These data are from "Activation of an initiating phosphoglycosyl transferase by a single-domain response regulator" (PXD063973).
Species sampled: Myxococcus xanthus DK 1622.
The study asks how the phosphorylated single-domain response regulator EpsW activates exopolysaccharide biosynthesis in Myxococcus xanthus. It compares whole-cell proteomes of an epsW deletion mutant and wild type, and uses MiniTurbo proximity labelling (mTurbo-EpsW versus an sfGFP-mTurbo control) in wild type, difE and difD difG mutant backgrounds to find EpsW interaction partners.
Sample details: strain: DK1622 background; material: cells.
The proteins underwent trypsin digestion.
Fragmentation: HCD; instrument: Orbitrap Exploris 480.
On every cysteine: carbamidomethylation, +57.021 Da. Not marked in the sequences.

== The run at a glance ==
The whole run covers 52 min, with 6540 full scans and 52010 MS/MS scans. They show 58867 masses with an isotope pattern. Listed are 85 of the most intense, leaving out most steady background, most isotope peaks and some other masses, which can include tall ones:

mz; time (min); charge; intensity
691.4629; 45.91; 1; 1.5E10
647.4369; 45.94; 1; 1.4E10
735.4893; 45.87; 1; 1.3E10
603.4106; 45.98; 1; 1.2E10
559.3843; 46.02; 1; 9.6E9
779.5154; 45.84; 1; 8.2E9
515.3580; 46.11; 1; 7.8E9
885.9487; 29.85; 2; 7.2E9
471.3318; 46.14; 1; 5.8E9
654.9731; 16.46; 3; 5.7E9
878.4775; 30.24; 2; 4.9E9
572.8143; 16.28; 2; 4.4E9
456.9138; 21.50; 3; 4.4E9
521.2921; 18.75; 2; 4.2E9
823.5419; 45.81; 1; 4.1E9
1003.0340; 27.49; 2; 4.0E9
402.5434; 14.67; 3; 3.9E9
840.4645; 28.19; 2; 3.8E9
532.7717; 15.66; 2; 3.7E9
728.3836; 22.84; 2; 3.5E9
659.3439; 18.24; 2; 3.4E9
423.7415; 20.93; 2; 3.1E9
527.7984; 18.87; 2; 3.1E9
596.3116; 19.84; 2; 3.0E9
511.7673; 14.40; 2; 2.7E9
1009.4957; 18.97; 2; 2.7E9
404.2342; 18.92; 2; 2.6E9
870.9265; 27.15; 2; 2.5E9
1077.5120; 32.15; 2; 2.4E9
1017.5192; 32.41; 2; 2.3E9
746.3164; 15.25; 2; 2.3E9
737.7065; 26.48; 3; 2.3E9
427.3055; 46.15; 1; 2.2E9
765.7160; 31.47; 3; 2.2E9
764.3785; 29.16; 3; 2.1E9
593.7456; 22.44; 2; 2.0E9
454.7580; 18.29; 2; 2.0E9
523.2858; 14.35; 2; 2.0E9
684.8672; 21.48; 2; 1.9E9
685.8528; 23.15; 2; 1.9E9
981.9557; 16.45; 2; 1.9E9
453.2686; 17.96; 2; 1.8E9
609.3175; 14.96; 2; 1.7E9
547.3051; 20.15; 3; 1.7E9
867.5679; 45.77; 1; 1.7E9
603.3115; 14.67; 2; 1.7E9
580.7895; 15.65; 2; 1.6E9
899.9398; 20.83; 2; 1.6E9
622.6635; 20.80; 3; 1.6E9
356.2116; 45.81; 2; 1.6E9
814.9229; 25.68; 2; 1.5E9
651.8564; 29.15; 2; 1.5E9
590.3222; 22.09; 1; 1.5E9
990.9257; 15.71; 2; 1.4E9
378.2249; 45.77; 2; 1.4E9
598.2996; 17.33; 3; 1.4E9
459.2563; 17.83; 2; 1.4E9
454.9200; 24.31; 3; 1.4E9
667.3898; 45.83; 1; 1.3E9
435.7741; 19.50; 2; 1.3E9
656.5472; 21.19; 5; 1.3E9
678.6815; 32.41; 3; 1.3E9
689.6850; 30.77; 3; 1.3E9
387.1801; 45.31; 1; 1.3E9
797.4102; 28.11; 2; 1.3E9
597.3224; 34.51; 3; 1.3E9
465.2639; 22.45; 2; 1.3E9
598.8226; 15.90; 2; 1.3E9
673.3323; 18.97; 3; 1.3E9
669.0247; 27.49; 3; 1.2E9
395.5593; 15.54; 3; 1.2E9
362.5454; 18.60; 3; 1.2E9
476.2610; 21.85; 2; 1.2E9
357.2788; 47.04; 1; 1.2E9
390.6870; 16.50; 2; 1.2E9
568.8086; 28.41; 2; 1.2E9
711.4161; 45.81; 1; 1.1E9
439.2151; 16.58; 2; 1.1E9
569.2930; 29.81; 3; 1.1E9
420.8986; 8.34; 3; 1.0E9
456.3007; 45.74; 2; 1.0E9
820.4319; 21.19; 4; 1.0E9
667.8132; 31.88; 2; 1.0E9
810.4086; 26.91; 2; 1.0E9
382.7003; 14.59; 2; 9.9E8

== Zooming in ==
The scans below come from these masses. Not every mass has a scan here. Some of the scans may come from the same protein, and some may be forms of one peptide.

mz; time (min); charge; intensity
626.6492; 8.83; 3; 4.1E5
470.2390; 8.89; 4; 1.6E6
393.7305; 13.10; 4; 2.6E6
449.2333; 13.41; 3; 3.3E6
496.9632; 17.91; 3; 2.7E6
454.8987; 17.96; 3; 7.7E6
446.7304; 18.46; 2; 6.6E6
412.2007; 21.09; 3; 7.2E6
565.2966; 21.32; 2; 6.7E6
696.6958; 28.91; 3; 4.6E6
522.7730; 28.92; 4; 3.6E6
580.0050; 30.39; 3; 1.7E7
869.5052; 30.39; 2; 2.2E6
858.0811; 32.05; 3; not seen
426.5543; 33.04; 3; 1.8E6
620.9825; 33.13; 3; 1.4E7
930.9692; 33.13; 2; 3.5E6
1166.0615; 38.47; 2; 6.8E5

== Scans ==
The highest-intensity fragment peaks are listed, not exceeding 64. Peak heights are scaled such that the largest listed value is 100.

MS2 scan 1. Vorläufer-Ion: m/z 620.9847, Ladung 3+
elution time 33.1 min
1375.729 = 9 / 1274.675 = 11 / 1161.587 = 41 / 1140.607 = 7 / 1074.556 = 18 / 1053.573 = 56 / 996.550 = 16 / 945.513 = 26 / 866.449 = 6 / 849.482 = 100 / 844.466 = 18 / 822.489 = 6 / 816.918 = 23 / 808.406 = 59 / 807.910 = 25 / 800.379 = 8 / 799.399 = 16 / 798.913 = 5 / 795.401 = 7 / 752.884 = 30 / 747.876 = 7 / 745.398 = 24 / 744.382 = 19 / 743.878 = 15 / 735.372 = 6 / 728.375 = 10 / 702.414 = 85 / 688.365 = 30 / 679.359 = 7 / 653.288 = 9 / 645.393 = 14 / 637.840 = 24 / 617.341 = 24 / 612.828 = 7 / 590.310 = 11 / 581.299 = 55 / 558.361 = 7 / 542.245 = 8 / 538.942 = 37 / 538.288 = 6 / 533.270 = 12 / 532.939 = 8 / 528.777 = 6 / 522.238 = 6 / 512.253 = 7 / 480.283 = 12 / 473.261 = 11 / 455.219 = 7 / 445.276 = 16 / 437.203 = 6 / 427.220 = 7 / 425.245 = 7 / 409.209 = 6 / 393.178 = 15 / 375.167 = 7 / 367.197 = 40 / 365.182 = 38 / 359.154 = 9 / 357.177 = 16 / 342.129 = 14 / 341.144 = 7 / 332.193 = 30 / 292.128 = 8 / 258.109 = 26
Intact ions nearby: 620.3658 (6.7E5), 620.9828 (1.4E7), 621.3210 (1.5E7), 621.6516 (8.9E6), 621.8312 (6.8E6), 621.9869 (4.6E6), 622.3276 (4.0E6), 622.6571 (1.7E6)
Peptide: DIQETLSETVQHIYGK
Confidence: 0.99
Ions assigned: 258.109 -> internal-QE, 341.144 -> internal-QET-H2O, 357.177 -> b3, 359.154 -> internal-QET, 367.197 -> y3, 473.261 -> y8^2, 480.283 -> y4, 528.777 -> y9-H2O^2, 581.299 -> y10^2, 617.341 -> y5, 637.840 -> y11^2, 679.359 -> y12-H2O^2, 688.365 -> y12^2, 728.375 -> y6-NH3, 743.878 -> y13-H2O^2, 744.382 -> y13-H2O^2 13C, 745.398 -> y6, 747.876 -> b13^2, 752.884 -> y13^2, 807.910 -> y14-H2O^2, 808.406 -> y14-NH3^2, 816.918 -> y14^2, 844.466 -> y7, 945.513 -> y8, 1074.556 -> y9, 1161.587 -> y10, 1274.675 -> y11, 1375.729 -> y12
Apparently also in the isolation window: TSGFFGSLLGAGK, 2+, precursor 621.33. Ions: 332.193 -> y4, 393.178 -> b4, 445.276 -> y5, 558.361 -> y6, 645.393 -> y7, 702.414 -> y8, 849.482 -> y9, 996.550 -> y10, 1053.573 -> y11, 1140.607 -> y12

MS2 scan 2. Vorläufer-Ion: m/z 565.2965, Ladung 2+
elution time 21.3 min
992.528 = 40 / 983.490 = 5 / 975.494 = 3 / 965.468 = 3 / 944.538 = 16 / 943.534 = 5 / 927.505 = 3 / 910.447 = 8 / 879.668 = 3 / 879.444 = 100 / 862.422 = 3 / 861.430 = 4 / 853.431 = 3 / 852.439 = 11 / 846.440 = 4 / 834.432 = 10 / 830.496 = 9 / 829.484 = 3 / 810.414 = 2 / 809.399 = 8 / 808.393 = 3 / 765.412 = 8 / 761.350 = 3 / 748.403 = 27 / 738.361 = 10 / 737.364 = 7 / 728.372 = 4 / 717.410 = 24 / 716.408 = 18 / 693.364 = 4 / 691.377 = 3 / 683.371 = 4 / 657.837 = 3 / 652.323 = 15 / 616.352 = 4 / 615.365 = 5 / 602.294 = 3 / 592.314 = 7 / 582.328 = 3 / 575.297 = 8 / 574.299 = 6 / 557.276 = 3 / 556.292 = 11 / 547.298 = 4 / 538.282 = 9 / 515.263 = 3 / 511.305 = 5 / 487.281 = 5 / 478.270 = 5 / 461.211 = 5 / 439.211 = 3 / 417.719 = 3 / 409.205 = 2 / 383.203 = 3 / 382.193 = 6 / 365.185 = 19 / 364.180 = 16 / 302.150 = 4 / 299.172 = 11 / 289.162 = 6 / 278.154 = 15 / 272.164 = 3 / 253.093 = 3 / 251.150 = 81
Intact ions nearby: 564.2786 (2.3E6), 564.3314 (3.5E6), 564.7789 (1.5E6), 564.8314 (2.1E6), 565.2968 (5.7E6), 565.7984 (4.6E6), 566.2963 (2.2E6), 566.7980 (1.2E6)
Peptide: HLMGVNLSMK
Confidence: 0.99
Ions assigned: 251.150 -> b2, 278.154 -> y2, 364.180 -> b3-H2O, 365.185 -> y3, 382.193 -> b3, 383.203 -> b7^2, 417.719 -> b8-H2O^2, 439.211 -> b4, 478.270 -> y4, 538.282 -> b5, 556.292 -> prec-H2O^2, 574.299 -> y5-H2O, 592.314 -> y5, 652.323 -> b6, 691.377 -> y6, 748.403 -> y7, 765.412 -> b7, 834.432 -> b8-H2O, 852.439 -> b8, 861.430 -> y8-H2O, 862.422 -> y8-NH3, 879.444 -> y8, 965.468 -> b9-H2O, 975.494 -> y9-NH3, 983.490 -> b9, 992.528 -> y9

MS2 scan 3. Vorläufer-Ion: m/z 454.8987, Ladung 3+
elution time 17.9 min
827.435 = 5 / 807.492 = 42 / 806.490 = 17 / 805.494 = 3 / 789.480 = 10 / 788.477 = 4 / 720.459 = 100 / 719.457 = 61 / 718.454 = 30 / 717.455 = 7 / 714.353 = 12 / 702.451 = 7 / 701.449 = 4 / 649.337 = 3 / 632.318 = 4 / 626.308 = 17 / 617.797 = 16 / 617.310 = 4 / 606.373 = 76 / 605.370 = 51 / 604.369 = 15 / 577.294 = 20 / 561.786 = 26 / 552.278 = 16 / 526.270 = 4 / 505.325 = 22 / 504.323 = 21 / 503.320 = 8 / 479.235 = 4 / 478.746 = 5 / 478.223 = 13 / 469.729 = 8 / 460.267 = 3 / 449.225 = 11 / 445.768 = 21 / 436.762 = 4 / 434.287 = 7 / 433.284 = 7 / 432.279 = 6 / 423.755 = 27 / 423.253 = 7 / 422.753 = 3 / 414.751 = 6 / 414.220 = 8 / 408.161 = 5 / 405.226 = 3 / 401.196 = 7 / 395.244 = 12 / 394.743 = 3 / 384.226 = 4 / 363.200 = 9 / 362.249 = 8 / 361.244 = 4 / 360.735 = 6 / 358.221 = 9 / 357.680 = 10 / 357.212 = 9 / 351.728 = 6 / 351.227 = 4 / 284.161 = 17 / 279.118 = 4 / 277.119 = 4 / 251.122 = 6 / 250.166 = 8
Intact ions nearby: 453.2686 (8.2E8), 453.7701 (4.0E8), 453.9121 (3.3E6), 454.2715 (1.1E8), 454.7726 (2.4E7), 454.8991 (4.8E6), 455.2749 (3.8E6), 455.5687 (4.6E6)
Peptide: KMFELHVDSTR
Confidence: 0.90
Ions assigned: 357.680 -> y6^2, 363.200 -> y3, 414.220 -> y7^2, 449.225 -> prec-NH3^3, 478.223 -> y4, 478.746 -> y8^2, 552.278 -> y9^2, 577.294 -> y5, 617.797 -> y10^2, 632.318 -> b5-NH3, 649.337 -> b5, 714.353 -> y6, 827.435 -> y7

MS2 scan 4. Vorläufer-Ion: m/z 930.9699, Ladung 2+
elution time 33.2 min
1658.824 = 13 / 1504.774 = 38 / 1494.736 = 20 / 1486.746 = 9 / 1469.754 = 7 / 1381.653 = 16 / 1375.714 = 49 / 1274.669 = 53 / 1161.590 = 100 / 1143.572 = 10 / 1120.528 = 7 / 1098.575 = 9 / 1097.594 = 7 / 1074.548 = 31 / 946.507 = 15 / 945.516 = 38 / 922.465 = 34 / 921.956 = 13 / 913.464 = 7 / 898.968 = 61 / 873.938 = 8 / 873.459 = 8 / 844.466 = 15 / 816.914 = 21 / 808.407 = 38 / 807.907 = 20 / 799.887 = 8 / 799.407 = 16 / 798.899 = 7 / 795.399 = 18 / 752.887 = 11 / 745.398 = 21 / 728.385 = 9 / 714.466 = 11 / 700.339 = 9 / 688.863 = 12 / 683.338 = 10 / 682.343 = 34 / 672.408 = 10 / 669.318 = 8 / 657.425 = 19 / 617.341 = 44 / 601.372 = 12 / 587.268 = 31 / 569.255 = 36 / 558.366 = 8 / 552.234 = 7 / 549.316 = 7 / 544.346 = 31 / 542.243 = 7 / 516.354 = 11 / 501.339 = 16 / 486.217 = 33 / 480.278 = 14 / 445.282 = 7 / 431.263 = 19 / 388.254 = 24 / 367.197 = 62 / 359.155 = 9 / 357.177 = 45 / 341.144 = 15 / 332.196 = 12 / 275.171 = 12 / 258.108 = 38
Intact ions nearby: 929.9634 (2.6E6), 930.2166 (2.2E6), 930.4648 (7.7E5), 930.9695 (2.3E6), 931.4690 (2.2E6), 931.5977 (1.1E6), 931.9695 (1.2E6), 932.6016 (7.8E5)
Same neutral mass as scan 1, in a different charge state and at about the same time. Shared peaks include scan 1's y7, y8, y9, y10, y11, y12, y13^2 and y14^2.
Peptide: DIQETLSETVQHIYGK
Confidence: 0.99
Ions assigned: 258.108 -> internal-QE, 341.144 -> internal-QET-H2O, 357.177 -> b3, 359.155 -> internal-QET, 367.197 -> y3, 480.278 -> y4, 486.217 -> b4, 569.255 -> b5-H2O, 587.268 -> b5, 617.341 -> y5, 682.343 -> b6-H2O, 700.339 -> b6, 728.385 -> y6-NH3, 745.398 -> y6, 752.887 -> y13^2, 807.907 -> y14-H2O^2, 808.407 -> y14-NH3^2, 816.914 -> y14^2, 844.466 -> y7, 873.459 -> y15^2, 921.956 -> prec-H2O^2, 922.465 -> prec-NH3^2, 945.516 -> y8, 1074.548 -> y9, 1143.572 -> y10-H2O, 1161.590 -> y10, 1274.669 -> y11, 1375.714 -> y12, 1381.653 -> b12, 1486.746 -> y13-H2O, 1494.736 -> b13, 1504.774 -> y13

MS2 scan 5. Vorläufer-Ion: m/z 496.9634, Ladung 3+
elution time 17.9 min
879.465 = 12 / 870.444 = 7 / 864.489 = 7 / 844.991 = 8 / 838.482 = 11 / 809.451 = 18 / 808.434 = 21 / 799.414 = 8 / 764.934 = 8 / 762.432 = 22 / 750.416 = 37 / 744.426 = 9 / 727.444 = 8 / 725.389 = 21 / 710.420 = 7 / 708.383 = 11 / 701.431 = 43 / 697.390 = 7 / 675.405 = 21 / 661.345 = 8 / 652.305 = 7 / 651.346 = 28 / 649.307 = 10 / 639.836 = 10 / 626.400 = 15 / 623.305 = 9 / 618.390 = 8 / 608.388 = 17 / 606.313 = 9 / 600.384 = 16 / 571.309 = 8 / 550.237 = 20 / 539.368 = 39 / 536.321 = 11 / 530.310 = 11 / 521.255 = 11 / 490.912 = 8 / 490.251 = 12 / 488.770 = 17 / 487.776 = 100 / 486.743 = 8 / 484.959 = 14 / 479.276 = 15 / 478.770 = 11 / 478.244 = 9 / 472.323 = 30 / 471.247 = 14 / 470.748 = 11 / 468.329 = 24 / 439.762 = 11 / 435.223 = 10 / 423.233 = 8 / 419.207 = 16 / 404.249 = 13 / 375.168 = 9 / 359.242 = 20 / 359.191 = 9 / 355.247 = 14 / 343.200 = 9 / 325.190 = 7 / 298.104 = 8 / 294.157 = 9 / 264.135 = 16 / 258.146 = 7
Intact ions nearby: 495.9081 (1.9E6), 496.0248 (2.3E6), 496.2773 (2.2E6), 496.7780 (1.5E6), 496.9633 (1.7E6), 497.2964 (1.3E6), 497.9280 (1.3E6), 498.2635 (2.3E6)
Peptide: RVVLASTSGTIAVSK
Confidence: 0.99
Ions assigned: 258.146 -> internal-AVS, 343.200 -> internal-GTIA, 355.247 -> b3, 359.191 -> internal-SGTI, 404.249 -> y4, 423.233 -> y9-H2O^2, 468.329 -> b4, 539.368 -> b5, 600.384 -> y6-H2O, 608.388 -> b6-H2O, 618.390 -> y6, 626.400 -> b6, 675.405 -> y7, 710.420 -> b7-NH3, 727.444 -> b7, 744.426 -> y8-H2O, 762.432 -> y8

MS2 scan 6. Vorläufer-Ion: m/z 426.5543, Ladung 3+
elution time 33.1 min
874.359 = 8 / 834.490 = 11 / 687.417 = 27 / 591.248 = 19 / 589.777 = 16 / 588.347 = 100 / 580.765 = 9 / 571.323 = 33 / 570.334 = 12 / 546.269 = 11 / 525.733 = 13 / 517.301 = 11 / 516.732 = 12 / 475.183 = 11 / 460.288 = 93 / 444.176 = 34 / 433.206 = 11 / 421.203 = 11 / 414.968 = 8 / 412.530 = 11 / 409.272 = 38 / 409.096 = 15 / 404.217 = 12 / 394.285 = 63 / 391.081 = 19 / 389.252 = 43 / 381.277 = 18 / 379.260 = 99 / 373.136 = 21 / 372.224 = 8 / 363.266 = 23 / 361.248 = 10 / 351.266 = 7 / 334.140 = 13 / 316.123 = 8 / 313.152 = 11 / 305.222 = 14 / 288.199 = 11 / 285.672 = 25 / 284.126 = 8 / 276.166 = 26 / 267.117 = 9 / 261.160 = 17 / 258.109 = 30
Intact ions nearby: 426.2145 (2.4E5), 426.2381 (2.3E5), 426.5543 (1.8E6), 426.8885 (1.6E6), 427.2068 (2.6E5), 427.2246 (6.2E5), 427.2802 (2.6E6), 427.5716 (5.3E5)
Peptide: DAADAFVQALTR
Confidence: 0.99
Ions assigned: 258.109 -> b3, 276.166 -> y2, 285.672 -> y5-H2O^2, 334.140 -> internal-DAF, 372.224 -> y3-NH3, 373.136 -> b4, 389.252 -> y3, 433.206 -> internal-DAFV, 444.176 -> b5, 460.288 -> y4, 570.334 -> y5-H2O, 571.323 -> y5-NH3, 588.347 -> y5, 591.248 -> b6, 687.417 -> y6, 834.490 -> y7

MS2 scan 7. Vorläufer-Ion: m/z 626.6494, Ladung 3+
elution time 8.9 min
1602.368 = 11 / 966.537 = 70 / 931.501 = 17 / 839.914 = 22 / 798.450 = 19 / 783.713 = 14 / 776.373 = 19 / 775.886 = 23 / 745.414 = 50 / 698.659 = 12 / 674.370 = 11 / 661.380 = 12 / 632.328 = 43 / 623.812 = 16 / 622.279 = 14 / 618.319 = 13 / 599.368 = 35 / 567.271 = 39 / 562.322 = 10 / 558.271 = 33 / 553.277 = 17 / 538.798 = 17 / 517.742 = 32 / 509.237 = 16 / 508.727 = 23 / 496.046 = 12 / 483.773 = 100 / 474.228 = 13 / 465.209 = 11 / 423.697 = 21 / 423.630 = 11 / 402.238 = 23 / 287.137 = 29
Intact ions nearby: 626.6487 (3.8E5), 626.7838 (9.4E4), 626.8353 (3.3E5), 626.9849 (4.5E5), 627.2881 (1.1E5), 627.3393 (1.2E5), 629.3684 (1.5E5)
Peptide: AQKHEHDTSVITESAPK
Confidence: 0.99
Ions assigned: 402.238 -> y4, 423.697 -> b7^2, 465.209 -> b8-H2O^2, 474.228 -> b8^2, 508.727 -> b9-H2O^2, 517.742 -> b9^2, 558.271 -> b10-H2O^2, 567.271 -> b10^2, 623.812 -> b11^2, 632.328 -> y6, 745.414 -> y7, 775.886 -> y14^2, 839.914 -> y15^2, 931.501 -> y9
Apparently also in the isolation window: TGQPAHVSSGALK, 2+, precursor 626.84. Ions: 287.137 -> b3, 562.322 -> y6, 798.450 -> y8, 966.537 -> y10

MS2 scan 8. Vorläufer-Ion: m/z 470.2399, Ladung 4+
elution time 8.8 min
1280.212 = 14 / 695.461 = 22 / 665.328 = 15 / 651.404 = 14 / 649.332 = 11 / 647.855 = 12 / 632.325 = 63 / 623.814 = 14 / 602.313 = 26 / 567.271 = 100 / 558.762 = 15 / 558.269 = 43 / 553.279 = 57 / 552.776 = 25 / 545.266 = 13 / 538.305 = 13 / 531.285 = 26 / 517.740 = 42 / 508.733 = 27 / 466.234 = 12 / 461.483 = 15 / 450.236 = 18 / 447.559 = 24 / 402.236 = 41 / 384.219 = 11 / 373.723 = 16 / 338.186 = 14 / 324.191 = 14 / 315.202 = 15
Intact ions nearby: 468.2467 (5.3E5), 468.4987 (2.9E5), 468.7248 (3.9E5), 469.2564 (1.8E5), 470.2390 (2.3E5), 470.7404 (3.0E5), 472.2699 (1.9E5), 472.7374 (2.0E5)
The same neutral mass as scan 7, at another charge and at about the same time. The peaks in common include that scan's b9^2, b10^2, b11^2, y4 and y6.
Peptide: AQKHEHDTSVITESAPK
Confidence: 0.90
Ions assigned: 315.202 -> y3, 384.219 -> y4-H2O, 402.236 -> y4, 508.733 -> b9-H2O^2, 517.740 -> b9^2, 531.285 -> y5, 558.269 -> b10-H2O^2, 558.762 -> b10-NH3^2, 567.271 -> b10^2, 623.814 -> b11^2, 632.325 -> y6, 665.328 -> b12-H2O^2

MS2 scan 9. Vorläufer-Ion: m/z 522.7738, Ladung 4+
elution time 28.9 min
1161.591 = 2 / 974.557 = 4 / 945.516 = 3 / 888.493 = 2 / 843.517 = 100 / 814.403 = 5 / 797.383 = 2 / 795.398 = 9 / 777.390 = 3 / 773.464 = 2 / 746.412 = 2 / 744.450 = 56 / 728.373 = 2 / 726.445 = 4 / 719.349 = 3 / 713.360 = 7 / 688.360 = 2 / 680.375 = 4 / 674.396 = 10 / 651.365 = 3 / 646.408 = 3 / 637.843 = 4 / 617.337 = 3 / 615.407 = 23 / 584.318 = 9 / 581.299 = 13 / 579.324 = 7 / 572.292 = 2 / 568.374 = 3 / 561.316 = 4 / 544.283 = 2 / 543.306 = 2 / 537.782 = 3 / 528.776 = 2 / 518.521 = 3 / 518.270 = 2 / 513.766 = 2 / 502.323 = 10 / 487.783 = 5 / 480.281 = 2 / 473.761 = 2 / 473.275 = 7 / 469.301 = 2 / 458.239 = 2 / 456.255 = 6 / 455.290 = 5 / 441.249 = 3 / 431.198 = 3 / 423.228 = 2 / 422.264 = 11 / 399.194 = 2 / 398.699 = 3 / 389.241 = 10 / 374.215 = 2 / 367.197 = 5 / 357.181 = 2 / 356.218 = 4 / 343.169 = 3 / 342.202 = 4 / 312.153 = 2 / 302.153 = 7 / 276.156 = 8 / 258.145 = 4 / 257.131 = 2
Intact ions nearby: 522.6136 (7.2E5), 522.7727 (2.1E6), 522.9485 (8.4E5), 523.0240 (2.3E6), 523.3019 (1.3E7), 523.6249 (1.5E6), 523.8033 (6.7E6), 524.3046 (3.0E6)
Compared with scan 1, the neutral mass is about 227.13 Da heavier. Recurring here: scan 1's y3, y4, y5, y8, y10, y10^2, y11^2 and y12^2. Shifted by that mass: scan 1's b3 to 584.318 (b5 here).
Peptide: ARDIQETLSETVQHIYGK
Confidence: 0.99
Ions assigned: 343.169 -> b3, 357.181 -> b6^2, 367.197 -> y3, 398.699 -> b7-H2O^2, 399.194 -> b7-NH3^2, 456.255 -> b4, 480.281 -> y4, 518.270 -> prec-H2O^4, 518.521 -> prec-NH3^4, 528.776 -> y9-H2O^2, 537.782 -> y9^2, 572.292 -> b10^2, 581.299 -> y10^2, 584.318 -> b5, 617.337 -> y5, 637.843 -> y11^2, 688.360 -> y12^2, 713.360 -> b6, 728.373 -> y6-NH3, 797.383 -> b7-NH3, 814.403 -> b7, 945.516 -> y8, 1161.591 -> y10
Apparently also in the isolation window: AMVELLIEK, 2+, precursor 523.30. Ions: 276.156 -> y2, 302.153 -> b3, 389.241 -> y3, 431.198 -> b4, 502.323 -> y4, 544.283 -> b5, 615.407 -> y5, 744.450 -> y6, 843.517 -> y7, 974.557 -> y8

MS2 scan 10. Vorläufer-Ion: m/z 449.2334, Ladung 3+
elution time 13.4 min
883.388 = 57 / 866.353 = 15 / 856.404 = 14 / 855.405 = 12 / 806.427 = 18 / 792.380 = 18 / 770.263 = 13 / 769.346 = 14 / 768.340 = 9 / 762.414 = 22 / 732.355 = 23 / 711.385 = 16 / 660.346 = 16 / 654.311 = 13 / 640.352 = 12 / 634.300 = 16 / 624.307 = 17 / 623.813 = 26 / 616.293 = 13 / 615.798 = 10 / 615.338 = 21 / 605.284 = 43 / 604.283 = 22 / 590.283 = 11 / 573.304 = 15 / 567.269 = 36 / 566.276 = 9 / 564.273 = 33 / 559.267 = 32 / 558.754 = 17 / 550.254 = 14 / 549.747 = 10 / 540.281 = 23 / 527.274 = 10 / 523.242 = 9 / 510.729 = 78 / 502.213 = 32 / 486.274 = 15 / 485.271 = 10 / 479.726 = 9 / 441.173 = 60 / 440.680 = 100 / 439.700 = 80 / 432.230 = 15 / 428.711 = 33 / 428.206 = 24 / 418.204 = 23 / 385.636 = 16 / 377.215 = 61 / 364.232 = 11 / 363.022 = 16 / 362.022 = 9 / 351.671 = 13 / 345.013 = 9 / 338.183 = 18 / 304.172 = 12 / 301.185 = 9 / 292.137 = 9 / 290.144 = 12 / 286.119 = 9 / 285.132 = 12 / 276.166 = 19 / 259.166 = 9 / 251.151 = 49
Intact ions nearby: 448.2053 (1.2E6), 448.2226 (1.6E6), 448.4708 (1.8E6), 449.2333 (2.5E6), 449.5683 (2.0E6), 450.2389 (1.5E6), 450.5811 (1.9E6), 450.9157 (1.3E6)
Peptide: VLLHNDNYTTR
Confidence: 0.99
Ions assigned: 276.166 -> y2, 364.232 -> internal-LLH, 377.215 -> y3, 502.213 -> y8-NH3^2, 510.729 -> y8^2, 540.281 -> y4, 558.754 -> y9-NH3^2, 567.269 -> y9^2, 623.813 -> y10^2, 769.346 -> y6, 866.353 -> y7-NH3, 883.388 -> y7

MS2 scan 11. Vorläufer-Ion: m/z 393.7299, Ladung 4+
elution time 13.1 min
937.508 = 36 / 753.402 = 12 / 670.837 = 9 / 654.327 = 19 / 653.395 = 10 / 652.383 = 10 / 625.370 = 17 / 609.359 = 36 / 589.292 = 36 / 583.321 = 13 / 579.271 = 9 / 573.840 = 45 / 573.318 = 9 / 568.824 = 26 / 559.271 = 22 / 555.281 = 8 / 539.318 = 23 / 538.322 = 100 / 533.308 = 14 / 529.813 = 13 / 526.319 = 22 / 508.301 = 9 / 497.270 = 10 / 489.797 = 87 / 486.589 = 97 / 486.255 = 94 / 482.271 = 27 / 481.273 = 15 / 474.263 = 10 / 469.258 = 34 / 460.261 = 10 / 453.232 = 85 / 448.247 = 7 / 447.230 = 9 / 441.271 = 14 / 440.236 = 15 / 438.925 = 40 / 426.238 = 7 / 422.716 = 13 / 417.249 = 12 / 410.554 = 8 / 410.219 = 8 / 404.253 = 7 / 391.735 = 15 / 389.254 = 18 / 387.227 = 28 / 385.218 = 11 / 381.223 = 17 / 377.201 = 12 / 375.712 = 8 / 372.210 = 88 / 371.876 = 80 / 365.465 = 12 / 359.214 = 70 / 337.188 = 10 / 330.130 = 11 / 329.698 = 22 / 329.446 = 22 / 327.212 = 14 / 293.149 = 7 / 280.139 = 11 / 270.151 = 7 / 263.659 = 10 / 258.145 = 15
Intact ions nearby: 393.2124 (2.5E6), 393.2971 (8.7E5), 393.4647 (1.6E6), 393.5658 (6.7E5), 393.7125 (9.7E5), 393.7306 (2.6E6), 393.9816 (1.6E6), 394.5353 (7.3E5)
Peptide: none found

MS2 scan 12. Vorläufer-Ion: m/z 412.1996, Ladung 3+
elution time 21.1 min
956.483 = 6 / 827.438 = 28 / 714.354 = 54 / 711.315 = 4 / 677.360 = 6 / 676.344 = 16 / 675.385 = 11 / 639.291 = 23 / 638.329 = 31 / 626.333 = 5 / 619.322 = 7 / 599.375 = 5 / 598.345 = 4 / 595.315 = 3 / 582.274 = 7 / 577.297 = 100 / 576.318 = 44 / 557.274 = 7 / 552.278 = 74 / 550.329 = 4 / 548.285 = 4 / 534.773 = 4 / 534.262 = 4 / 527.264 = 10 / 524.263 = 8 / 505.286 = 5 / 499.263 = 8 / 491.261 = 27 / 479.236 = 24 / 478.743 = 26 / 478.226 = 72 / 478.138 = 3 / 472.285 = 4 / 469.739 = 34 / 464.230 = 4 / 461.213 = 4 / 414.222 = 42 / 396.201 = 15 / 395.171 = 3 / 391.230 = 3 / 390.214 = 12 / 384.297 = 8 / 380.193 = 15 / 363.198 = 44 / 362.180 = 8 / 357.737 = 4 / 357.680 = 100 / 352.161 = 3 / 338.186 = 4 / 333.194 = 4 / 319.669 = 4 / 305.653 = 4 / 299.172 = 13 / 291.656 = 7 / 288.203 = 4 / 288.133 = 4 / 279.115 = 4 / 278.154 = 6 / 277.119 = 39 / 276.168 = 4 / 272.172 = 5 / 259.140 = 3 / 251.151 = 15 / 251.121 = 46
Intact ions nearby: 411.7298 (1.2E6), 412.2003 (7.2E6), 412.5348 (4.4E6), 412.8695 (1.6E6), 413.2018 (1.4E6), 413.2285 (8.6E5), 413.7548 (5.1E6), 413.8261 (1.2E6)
Relative to scan 3, this peptide measures about 128.10 Da lighter. Shared peaks include scan 3's y4, y5, y6, y6^2, y7, y7^2, y8^2 and y9^2.
Peptide: MFELHVDSTR
Confidence: 0.99
Ions assigned: 251.121 -> a2, 251.151 -> internal-LH, 259.140 -> y2-NH3, 276.168 -> y2, 277.119 -> internal-FE, 279.115 -> b2, 352.161 -> internal-HVD, 357.680 -> y6^2, 362.180 -> internal-ELH-H2O, 363.198 -> y3, 380.193 -> internal-ELH, 414.222 -> y7^2, 469.739 -> y8-H2O^2, 478.226 -> y4, 478.743 -> y8^2, 527.264 -> internal-FELH, 552.278 -> y9^2, 577.297 -> y5, 714.354 -> y6, 827.438 -> y7, 956.483 -> y8

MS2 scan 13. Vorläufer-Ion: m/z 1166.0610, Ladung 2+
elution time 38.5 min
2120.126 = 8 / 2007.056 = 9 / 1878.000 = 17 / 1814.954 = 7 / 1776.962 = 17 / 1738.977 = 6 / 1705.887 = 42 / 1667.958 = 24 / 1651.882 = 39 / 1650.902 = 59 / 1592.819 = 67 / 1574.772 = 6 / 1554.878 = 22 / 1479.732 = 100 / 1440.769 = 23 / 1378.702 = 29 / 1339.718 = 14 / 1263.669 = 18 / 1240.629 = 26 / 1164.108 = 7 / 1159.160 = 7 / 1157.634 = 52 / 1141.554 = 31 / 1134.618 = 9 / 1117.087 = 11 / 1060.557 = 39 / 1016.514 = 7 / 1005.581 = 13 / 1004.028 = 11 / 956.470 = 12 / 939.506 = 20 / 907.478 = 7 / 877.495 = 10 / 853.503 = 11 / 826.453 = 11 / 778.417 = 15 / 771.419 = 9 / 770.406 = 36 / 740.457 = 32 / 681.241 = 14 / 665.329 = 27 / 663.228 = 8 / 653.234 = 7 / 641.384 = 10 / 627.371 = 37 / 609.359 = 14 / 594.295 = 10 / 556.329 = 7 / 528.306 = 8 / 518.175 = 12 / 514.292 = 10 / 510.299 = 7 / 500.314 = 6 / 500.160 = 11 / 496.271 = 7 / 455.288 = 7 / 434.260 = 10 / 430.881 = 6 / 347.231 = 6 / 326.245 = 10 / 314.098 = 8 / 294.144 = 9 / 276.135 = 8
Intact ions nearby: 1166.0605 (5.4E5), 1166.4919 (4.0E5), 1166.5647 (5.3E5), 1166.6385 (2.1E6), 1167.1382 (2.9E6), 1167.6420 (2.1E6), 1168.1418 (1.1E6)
Peptide: DESADYPITVVGQWPYYLSK
Confidence: 0.99
Ions assigned: 314.098 -> b3-H2O, 347.231 -> y3, 500.160 -> b5-H2O, 510.299 -> y4, 518.175 -> b5, 663.228 -> b6-H2O, 681.241 -> b6, 770.406 -> y6, 907.478 -> y15^2, 956.470 -> y7, 1141.554 -> y9, 1240.629 -> y10, 1339.718 -> y11, 1440.769 -> y12, 1650.902 -> y14
Apparently also in the isolation window: VILETALLTDEEKVIACSLSK, 2+, precursor 1166.64. Ions: 326.245 -> b3, 434.260 -> y4, 455.288 -> b4, 594.295 -> y5, 627.371 -> b6, 665.329 -> y6, 740.457 -> b7, 778.417 -> y7, 1005.581 -> y9, 1134.618 -> y10, 1263.669 -> y11, 1378.702 -> y12, 1554.878 -> b14, 1592.819 -> y14, 1667.958 -> b15, 1878.000 -> y17, 2120.126 -> y19

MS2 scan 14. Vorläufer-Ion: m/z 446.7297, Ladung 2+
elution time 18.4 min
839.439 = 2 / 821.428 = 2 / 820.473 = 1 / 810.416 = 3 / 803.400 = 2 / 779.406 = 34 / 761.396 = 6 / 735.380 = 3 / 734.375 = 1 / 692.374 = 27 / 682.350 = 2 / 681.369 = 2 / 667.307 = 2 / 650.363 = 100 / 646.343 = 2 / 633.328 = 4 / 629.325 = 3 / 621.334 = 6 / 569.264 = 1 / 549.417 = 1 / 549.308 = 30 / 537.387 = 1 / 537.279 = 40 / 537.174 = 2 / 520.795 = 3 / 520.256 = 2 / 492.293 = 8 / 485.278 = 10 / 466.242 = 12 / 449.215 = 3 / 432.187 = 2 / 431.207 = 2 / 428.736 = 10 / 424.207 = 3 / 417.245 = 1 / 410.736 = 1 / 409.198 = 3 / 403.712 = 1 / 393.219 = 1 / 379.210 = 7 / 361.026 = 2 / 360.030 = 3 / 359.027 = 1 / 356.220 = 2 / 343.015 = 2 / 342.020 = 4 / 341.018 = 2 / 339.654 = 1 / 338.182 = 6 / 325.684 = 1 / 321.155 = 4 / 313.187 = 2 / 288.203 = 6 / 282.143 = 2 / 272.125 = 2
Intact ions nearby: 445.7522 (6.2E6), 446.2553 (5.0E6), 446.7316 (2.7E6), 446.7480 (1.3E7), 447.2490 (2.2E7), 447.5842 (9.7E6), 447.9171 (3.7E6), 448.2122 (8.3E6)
Peptide: AEAELGFR
Confidence: 0.99
Ions assigned: 272.125 -> b3, 379.210 -> y3, 492.293 -> y4, 621.334 -> y5, 692.374 -> y6, 803.400 -> y7-H2O
Apparently also in the isolation window: LELAQYR, 2+, precursor 446.75. Ions: 338.182 -> y2, 356.220 -> b3, 466.242 -> y3, 537.279 -> y4, 650.363 -> y5, 779.406 -> y6

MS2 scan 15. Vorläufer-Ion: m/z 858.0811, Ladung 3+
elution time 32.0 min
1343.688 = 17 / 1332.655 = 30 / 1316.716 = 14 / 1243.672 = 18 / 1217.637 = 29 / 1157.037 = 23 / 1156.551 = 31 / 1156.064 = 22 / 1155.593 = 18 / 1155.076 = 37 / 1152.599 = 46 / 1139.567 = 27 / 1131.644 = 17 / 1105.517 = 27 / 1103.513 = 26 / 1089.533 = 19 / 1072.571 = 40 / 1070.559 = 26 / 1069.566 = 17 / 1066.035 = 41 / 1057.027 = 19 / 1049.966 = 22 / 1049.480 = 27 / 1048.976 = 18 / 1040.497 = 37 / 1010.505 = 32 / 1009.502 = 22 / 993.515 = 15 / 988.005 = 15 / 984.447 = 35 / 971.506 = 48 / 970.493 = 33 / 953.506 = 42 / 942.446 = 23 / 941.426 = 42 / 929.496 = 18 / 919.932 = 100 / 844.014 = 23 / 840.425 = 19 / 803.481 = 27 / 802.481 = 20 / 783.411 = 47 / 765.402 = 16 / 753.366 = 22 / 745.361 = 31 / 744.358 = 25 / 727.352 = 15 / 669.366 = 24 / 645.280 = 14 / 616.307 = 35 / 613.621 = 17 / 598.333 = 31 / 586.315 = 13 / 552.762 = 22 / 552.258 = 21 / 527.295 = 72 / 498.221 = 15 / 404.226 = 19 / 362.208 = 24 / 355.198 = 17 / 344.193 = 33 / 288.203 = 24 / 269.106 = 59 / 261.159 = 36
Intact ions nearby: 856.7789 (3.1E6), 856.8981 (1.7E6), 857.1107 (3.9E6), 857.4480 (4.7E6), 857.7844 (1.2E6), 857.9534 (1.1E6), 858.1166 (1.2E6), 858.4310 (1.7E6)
Peptide: IFTLEEPCEAELVVGMHPDGATR selected as M+1
Confidence: 0.99
Ions assigned: 261.159 -> b2, 362.208 -> b3, 404.226 -> y4, 616.307 -> y6, 753.366 -> y7, 919.932 -> y17^2, 941.426 -> y9, 984.447 -> y18^2, 1040.497 -> y10, 1048.976 -> y19^2, 1049.480 -> y19^2 13C, 1105.517 -> y20^2, 1139.567 -> y11

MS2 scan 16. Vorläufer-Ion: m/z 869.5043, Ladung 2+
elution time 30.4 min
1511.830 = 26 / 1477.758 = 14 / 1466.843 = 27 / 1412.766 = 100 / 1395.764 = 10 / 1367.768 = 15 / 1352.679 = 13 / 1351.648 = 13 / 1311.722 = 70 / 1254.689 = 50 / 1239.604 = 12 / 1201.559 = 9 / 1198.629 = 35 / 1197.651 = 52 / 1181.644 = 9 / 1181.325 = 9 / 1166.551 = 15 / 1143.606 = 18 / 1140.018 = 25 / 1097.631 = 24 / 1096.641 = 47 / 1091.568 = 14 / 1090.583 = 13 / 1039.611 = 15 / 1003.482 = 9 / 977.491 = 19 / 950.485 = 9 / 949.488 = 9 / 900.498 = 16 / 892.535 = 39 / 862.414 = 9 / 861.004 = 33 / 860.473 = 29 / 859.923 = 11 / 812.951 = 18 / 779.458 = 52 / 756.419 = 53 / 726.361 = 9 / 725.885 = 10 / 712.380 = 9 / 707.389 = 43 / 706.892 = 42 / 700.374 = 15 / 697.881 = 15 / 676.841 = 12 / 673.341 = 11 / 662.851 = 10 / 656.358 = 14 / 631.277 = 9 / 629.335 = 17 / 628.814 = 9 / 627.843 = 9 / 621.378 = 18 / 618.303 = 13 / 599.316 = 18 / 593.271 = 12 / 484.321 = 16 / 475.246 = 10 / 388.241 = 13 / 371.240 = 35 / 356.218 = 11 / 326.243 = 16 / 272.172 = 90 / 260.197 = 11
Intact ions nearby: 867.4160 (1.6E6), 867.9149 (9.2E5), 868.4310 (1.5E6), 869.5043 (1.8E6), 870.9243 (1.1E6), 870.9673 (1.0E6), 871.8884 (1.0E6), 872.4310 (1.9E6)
Peptide: LLVTGGTGFLGTHLVPR
Confidence: 0.99
Ions assigned: 272.172 -> y2, 326.243 -> b3, 371.240 -> y3, 484.321 -> b5, 621.378 -> y5, 627.843 -> b13^2, 656.358 -> y13^2, 697.881 -> y14-H2O^2, 706.892 -> y14^2, 707.389 -> y14^2 13C, 756.419 -> y15^2, 779.458 -> y7, 812.951 -> y16^2, 861.004 -> prec-NH3^2, 892.535 -> y8, 1039.611 -> y9, 1096.641 -> y10, 1197.651 -> y11, 1254.689 -> b13, 1311.722 -> y13, 1367.768 -> b14, 1395.764 -> y14-NH3, 1412.766 -> y14, 1466.843 -> b15, 1511.830 -> y15

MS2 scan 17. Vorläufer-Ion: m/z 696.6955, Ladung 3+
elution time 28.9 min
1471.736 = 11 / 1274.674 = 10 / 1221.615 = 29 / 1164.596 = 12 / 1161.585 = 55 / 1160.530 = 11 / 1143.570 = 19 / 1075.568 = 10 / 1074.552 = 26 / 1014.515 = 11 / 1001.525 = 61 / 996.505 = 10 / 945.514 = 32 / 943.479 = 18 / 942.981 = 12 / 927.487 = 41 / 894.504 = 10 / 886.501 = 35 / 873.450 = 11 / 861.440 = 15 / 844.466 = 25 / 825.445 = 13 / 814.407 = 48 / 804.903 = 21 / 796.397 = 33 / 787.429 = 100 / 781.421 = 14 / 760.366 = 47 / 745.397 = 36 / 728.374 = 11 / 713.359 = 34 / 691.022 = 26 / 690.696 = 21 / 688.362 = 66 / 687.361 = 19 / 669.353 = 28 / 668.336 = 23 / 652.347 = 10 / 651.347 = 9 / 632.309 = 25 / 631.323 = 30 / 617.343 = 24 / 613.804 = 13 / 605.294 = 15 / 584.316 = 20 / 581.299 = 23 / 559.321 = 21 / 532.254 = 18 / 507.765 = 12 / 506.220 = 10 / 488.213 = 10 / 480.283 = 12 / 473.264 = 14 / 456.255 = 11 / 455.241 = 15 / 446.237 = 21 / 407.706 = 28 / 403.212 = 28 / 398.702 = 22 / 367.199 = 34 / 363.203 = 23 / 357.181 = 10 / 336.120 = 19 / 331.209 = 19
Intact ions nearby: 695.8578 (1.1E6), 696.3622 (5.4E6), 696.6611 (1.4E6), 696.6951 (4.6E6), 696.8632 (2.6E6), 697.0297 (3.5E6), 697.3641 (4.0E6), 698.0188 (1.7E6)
Same neutral mass as scan 9, at another charge and at about the same time. Recurring here: that scan's b7, y3, y4, y5, y8, y10, y10^2 and y12^2.
Peptide: ARDIQETLSETVQHIYGK
Confidence: 0.99
Ions assigned: 357.181 -> b6^2, 367.199 -> y3, 398.702 -> b7-H2O^2, 407.706 -> b7^2, 455.241 -> b8-H2O^2, 456.255 -> b4, 473.264 -> y8^2, 480.283 -> y4, 507.765 -> b9^2, 581.299 -> y10^2, 584.316 -> b5, 613.804 -> b11-H2O^2, 617.343 -> y5, 688.362 -> y12^2, 690.696 -> prec-H2O^3, 691.022 -> prec-NH3^3, 713.359 -> b6, 728.374 -> y6-NH3, 745.397 -> y6, 796.397 -> b7-H2O, 804.903 -> b14^2, 814.407 -> b7, 844.466 -> y7, 861.440 -> b15^2, 873.450 -> y15^2, 927.487 -> b8, 942.981 -> b16^2, 943.479 -> b16^2 13C, 945.514 -> y8, 996.505 -> b9-H2O, 1014.515 -> b9, 1074.552 -> y9, 1143.570 -> b10, 1161.585 -> y10, 1274.674 -> y11, 1471.736 -> b13
Apparently also in the isolation window: EAVQQLMQDGDIEVEPMR, 3+, precursor 696.66. Ions: 403.212 -> y3, 532.254 -> y4, 631.323 -> y5, 669.353 -> b6, 760.366 -> y6, 1160.530 -> y10

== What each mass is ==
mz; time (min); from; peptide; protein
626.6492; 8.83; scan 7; AQKHEHDTSVITESAPK; clpS
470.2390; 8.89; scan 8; AQKHEHDTSVITESAPK; clpS
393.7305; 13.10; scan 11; no label; -
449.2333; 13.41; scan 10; VLLHNDNYTTR; clpS
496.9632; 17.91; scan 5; RVVLASTSGTIAVSK; NAD dependent epimerase/dehydratase family protein (Q1DC44)
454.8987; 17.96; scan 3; KMFELHVDSTR; NAD dependent epimerase/dehydratase family protein (Q1DC44)
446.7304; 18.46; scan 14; AEAELGFR; NAD dependent epimerase/dehydratase family protein (Q1DC44)
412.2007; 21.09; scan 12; MFELHVDSTR; NAD dependent epimerase/dehydratase family protein (Q1DC44)
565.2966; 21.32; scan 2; HLMGVNLSMK; NAD dependent epimerase/dehydratase family protein (Q1DC44)
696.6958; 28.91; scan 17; ARDIQETLSETVQHIYGK; NAD dependent epimerase/dehydratase family protein (Q1DC44)
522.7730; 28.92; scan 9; ARDIQETLSETVQHIYGK; NAD dependent epimerase/dehydratase family protein (Q1DC44)
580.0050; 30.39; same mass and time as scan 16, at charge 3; LLVTGGTGFLGTHLVPR; NAD dependent epimerase/dehydratase family protein (Q1DC44)
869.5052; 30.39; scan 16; LLVTGGTGFLGTHLVPR; NAD dependent epimerase/dehydratase family protein (Q1DC44)
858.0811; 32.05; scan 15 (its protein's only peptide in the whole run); IFTLEEPCEAELVVGMHPDGATR selected as M+1; Methyltransferase domain-containing protein (Q1D8K4) (rests on one peptide)
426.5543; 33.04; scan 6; DAADAFVQALTR; NAD dependent epimerase/dehydratase family protein (Q1DC44)
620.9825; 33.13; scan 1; DIQETLSETVQHIYGK; NAD dependent epimerase/dehydratase family protein (Q1DC44)
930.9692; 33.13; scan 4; DIQETLSETVQHIYGK; NAD dependent epimerase/dehydratase family protein (Q1DC44)
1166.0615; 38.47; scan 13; DESADYPITVVGQWPYYLSK; NAD dependent epimerase/dehydratase family protein (Q1DC44)

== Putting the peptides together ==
- Scans 1, 2, 3, 4, 5, 6, 9, 12, 13, 14, 16 and 17: 10 peptides of NAD dependent epimerase/dehydratase family protein (MXAN_1527, Q1DC44). These scans cover residues 3-19, 82-92, 105-119, 125-144, 207-218, 225-234 and 297-322 of its 342 residues.
- Scans 7, 8 and 10: 2 peptides of ATP-dependent Clp protease adapter protein ClpS (clpS, Q1CZL3). These scans cover residues 2-18 and 29-39 of its 107 residues.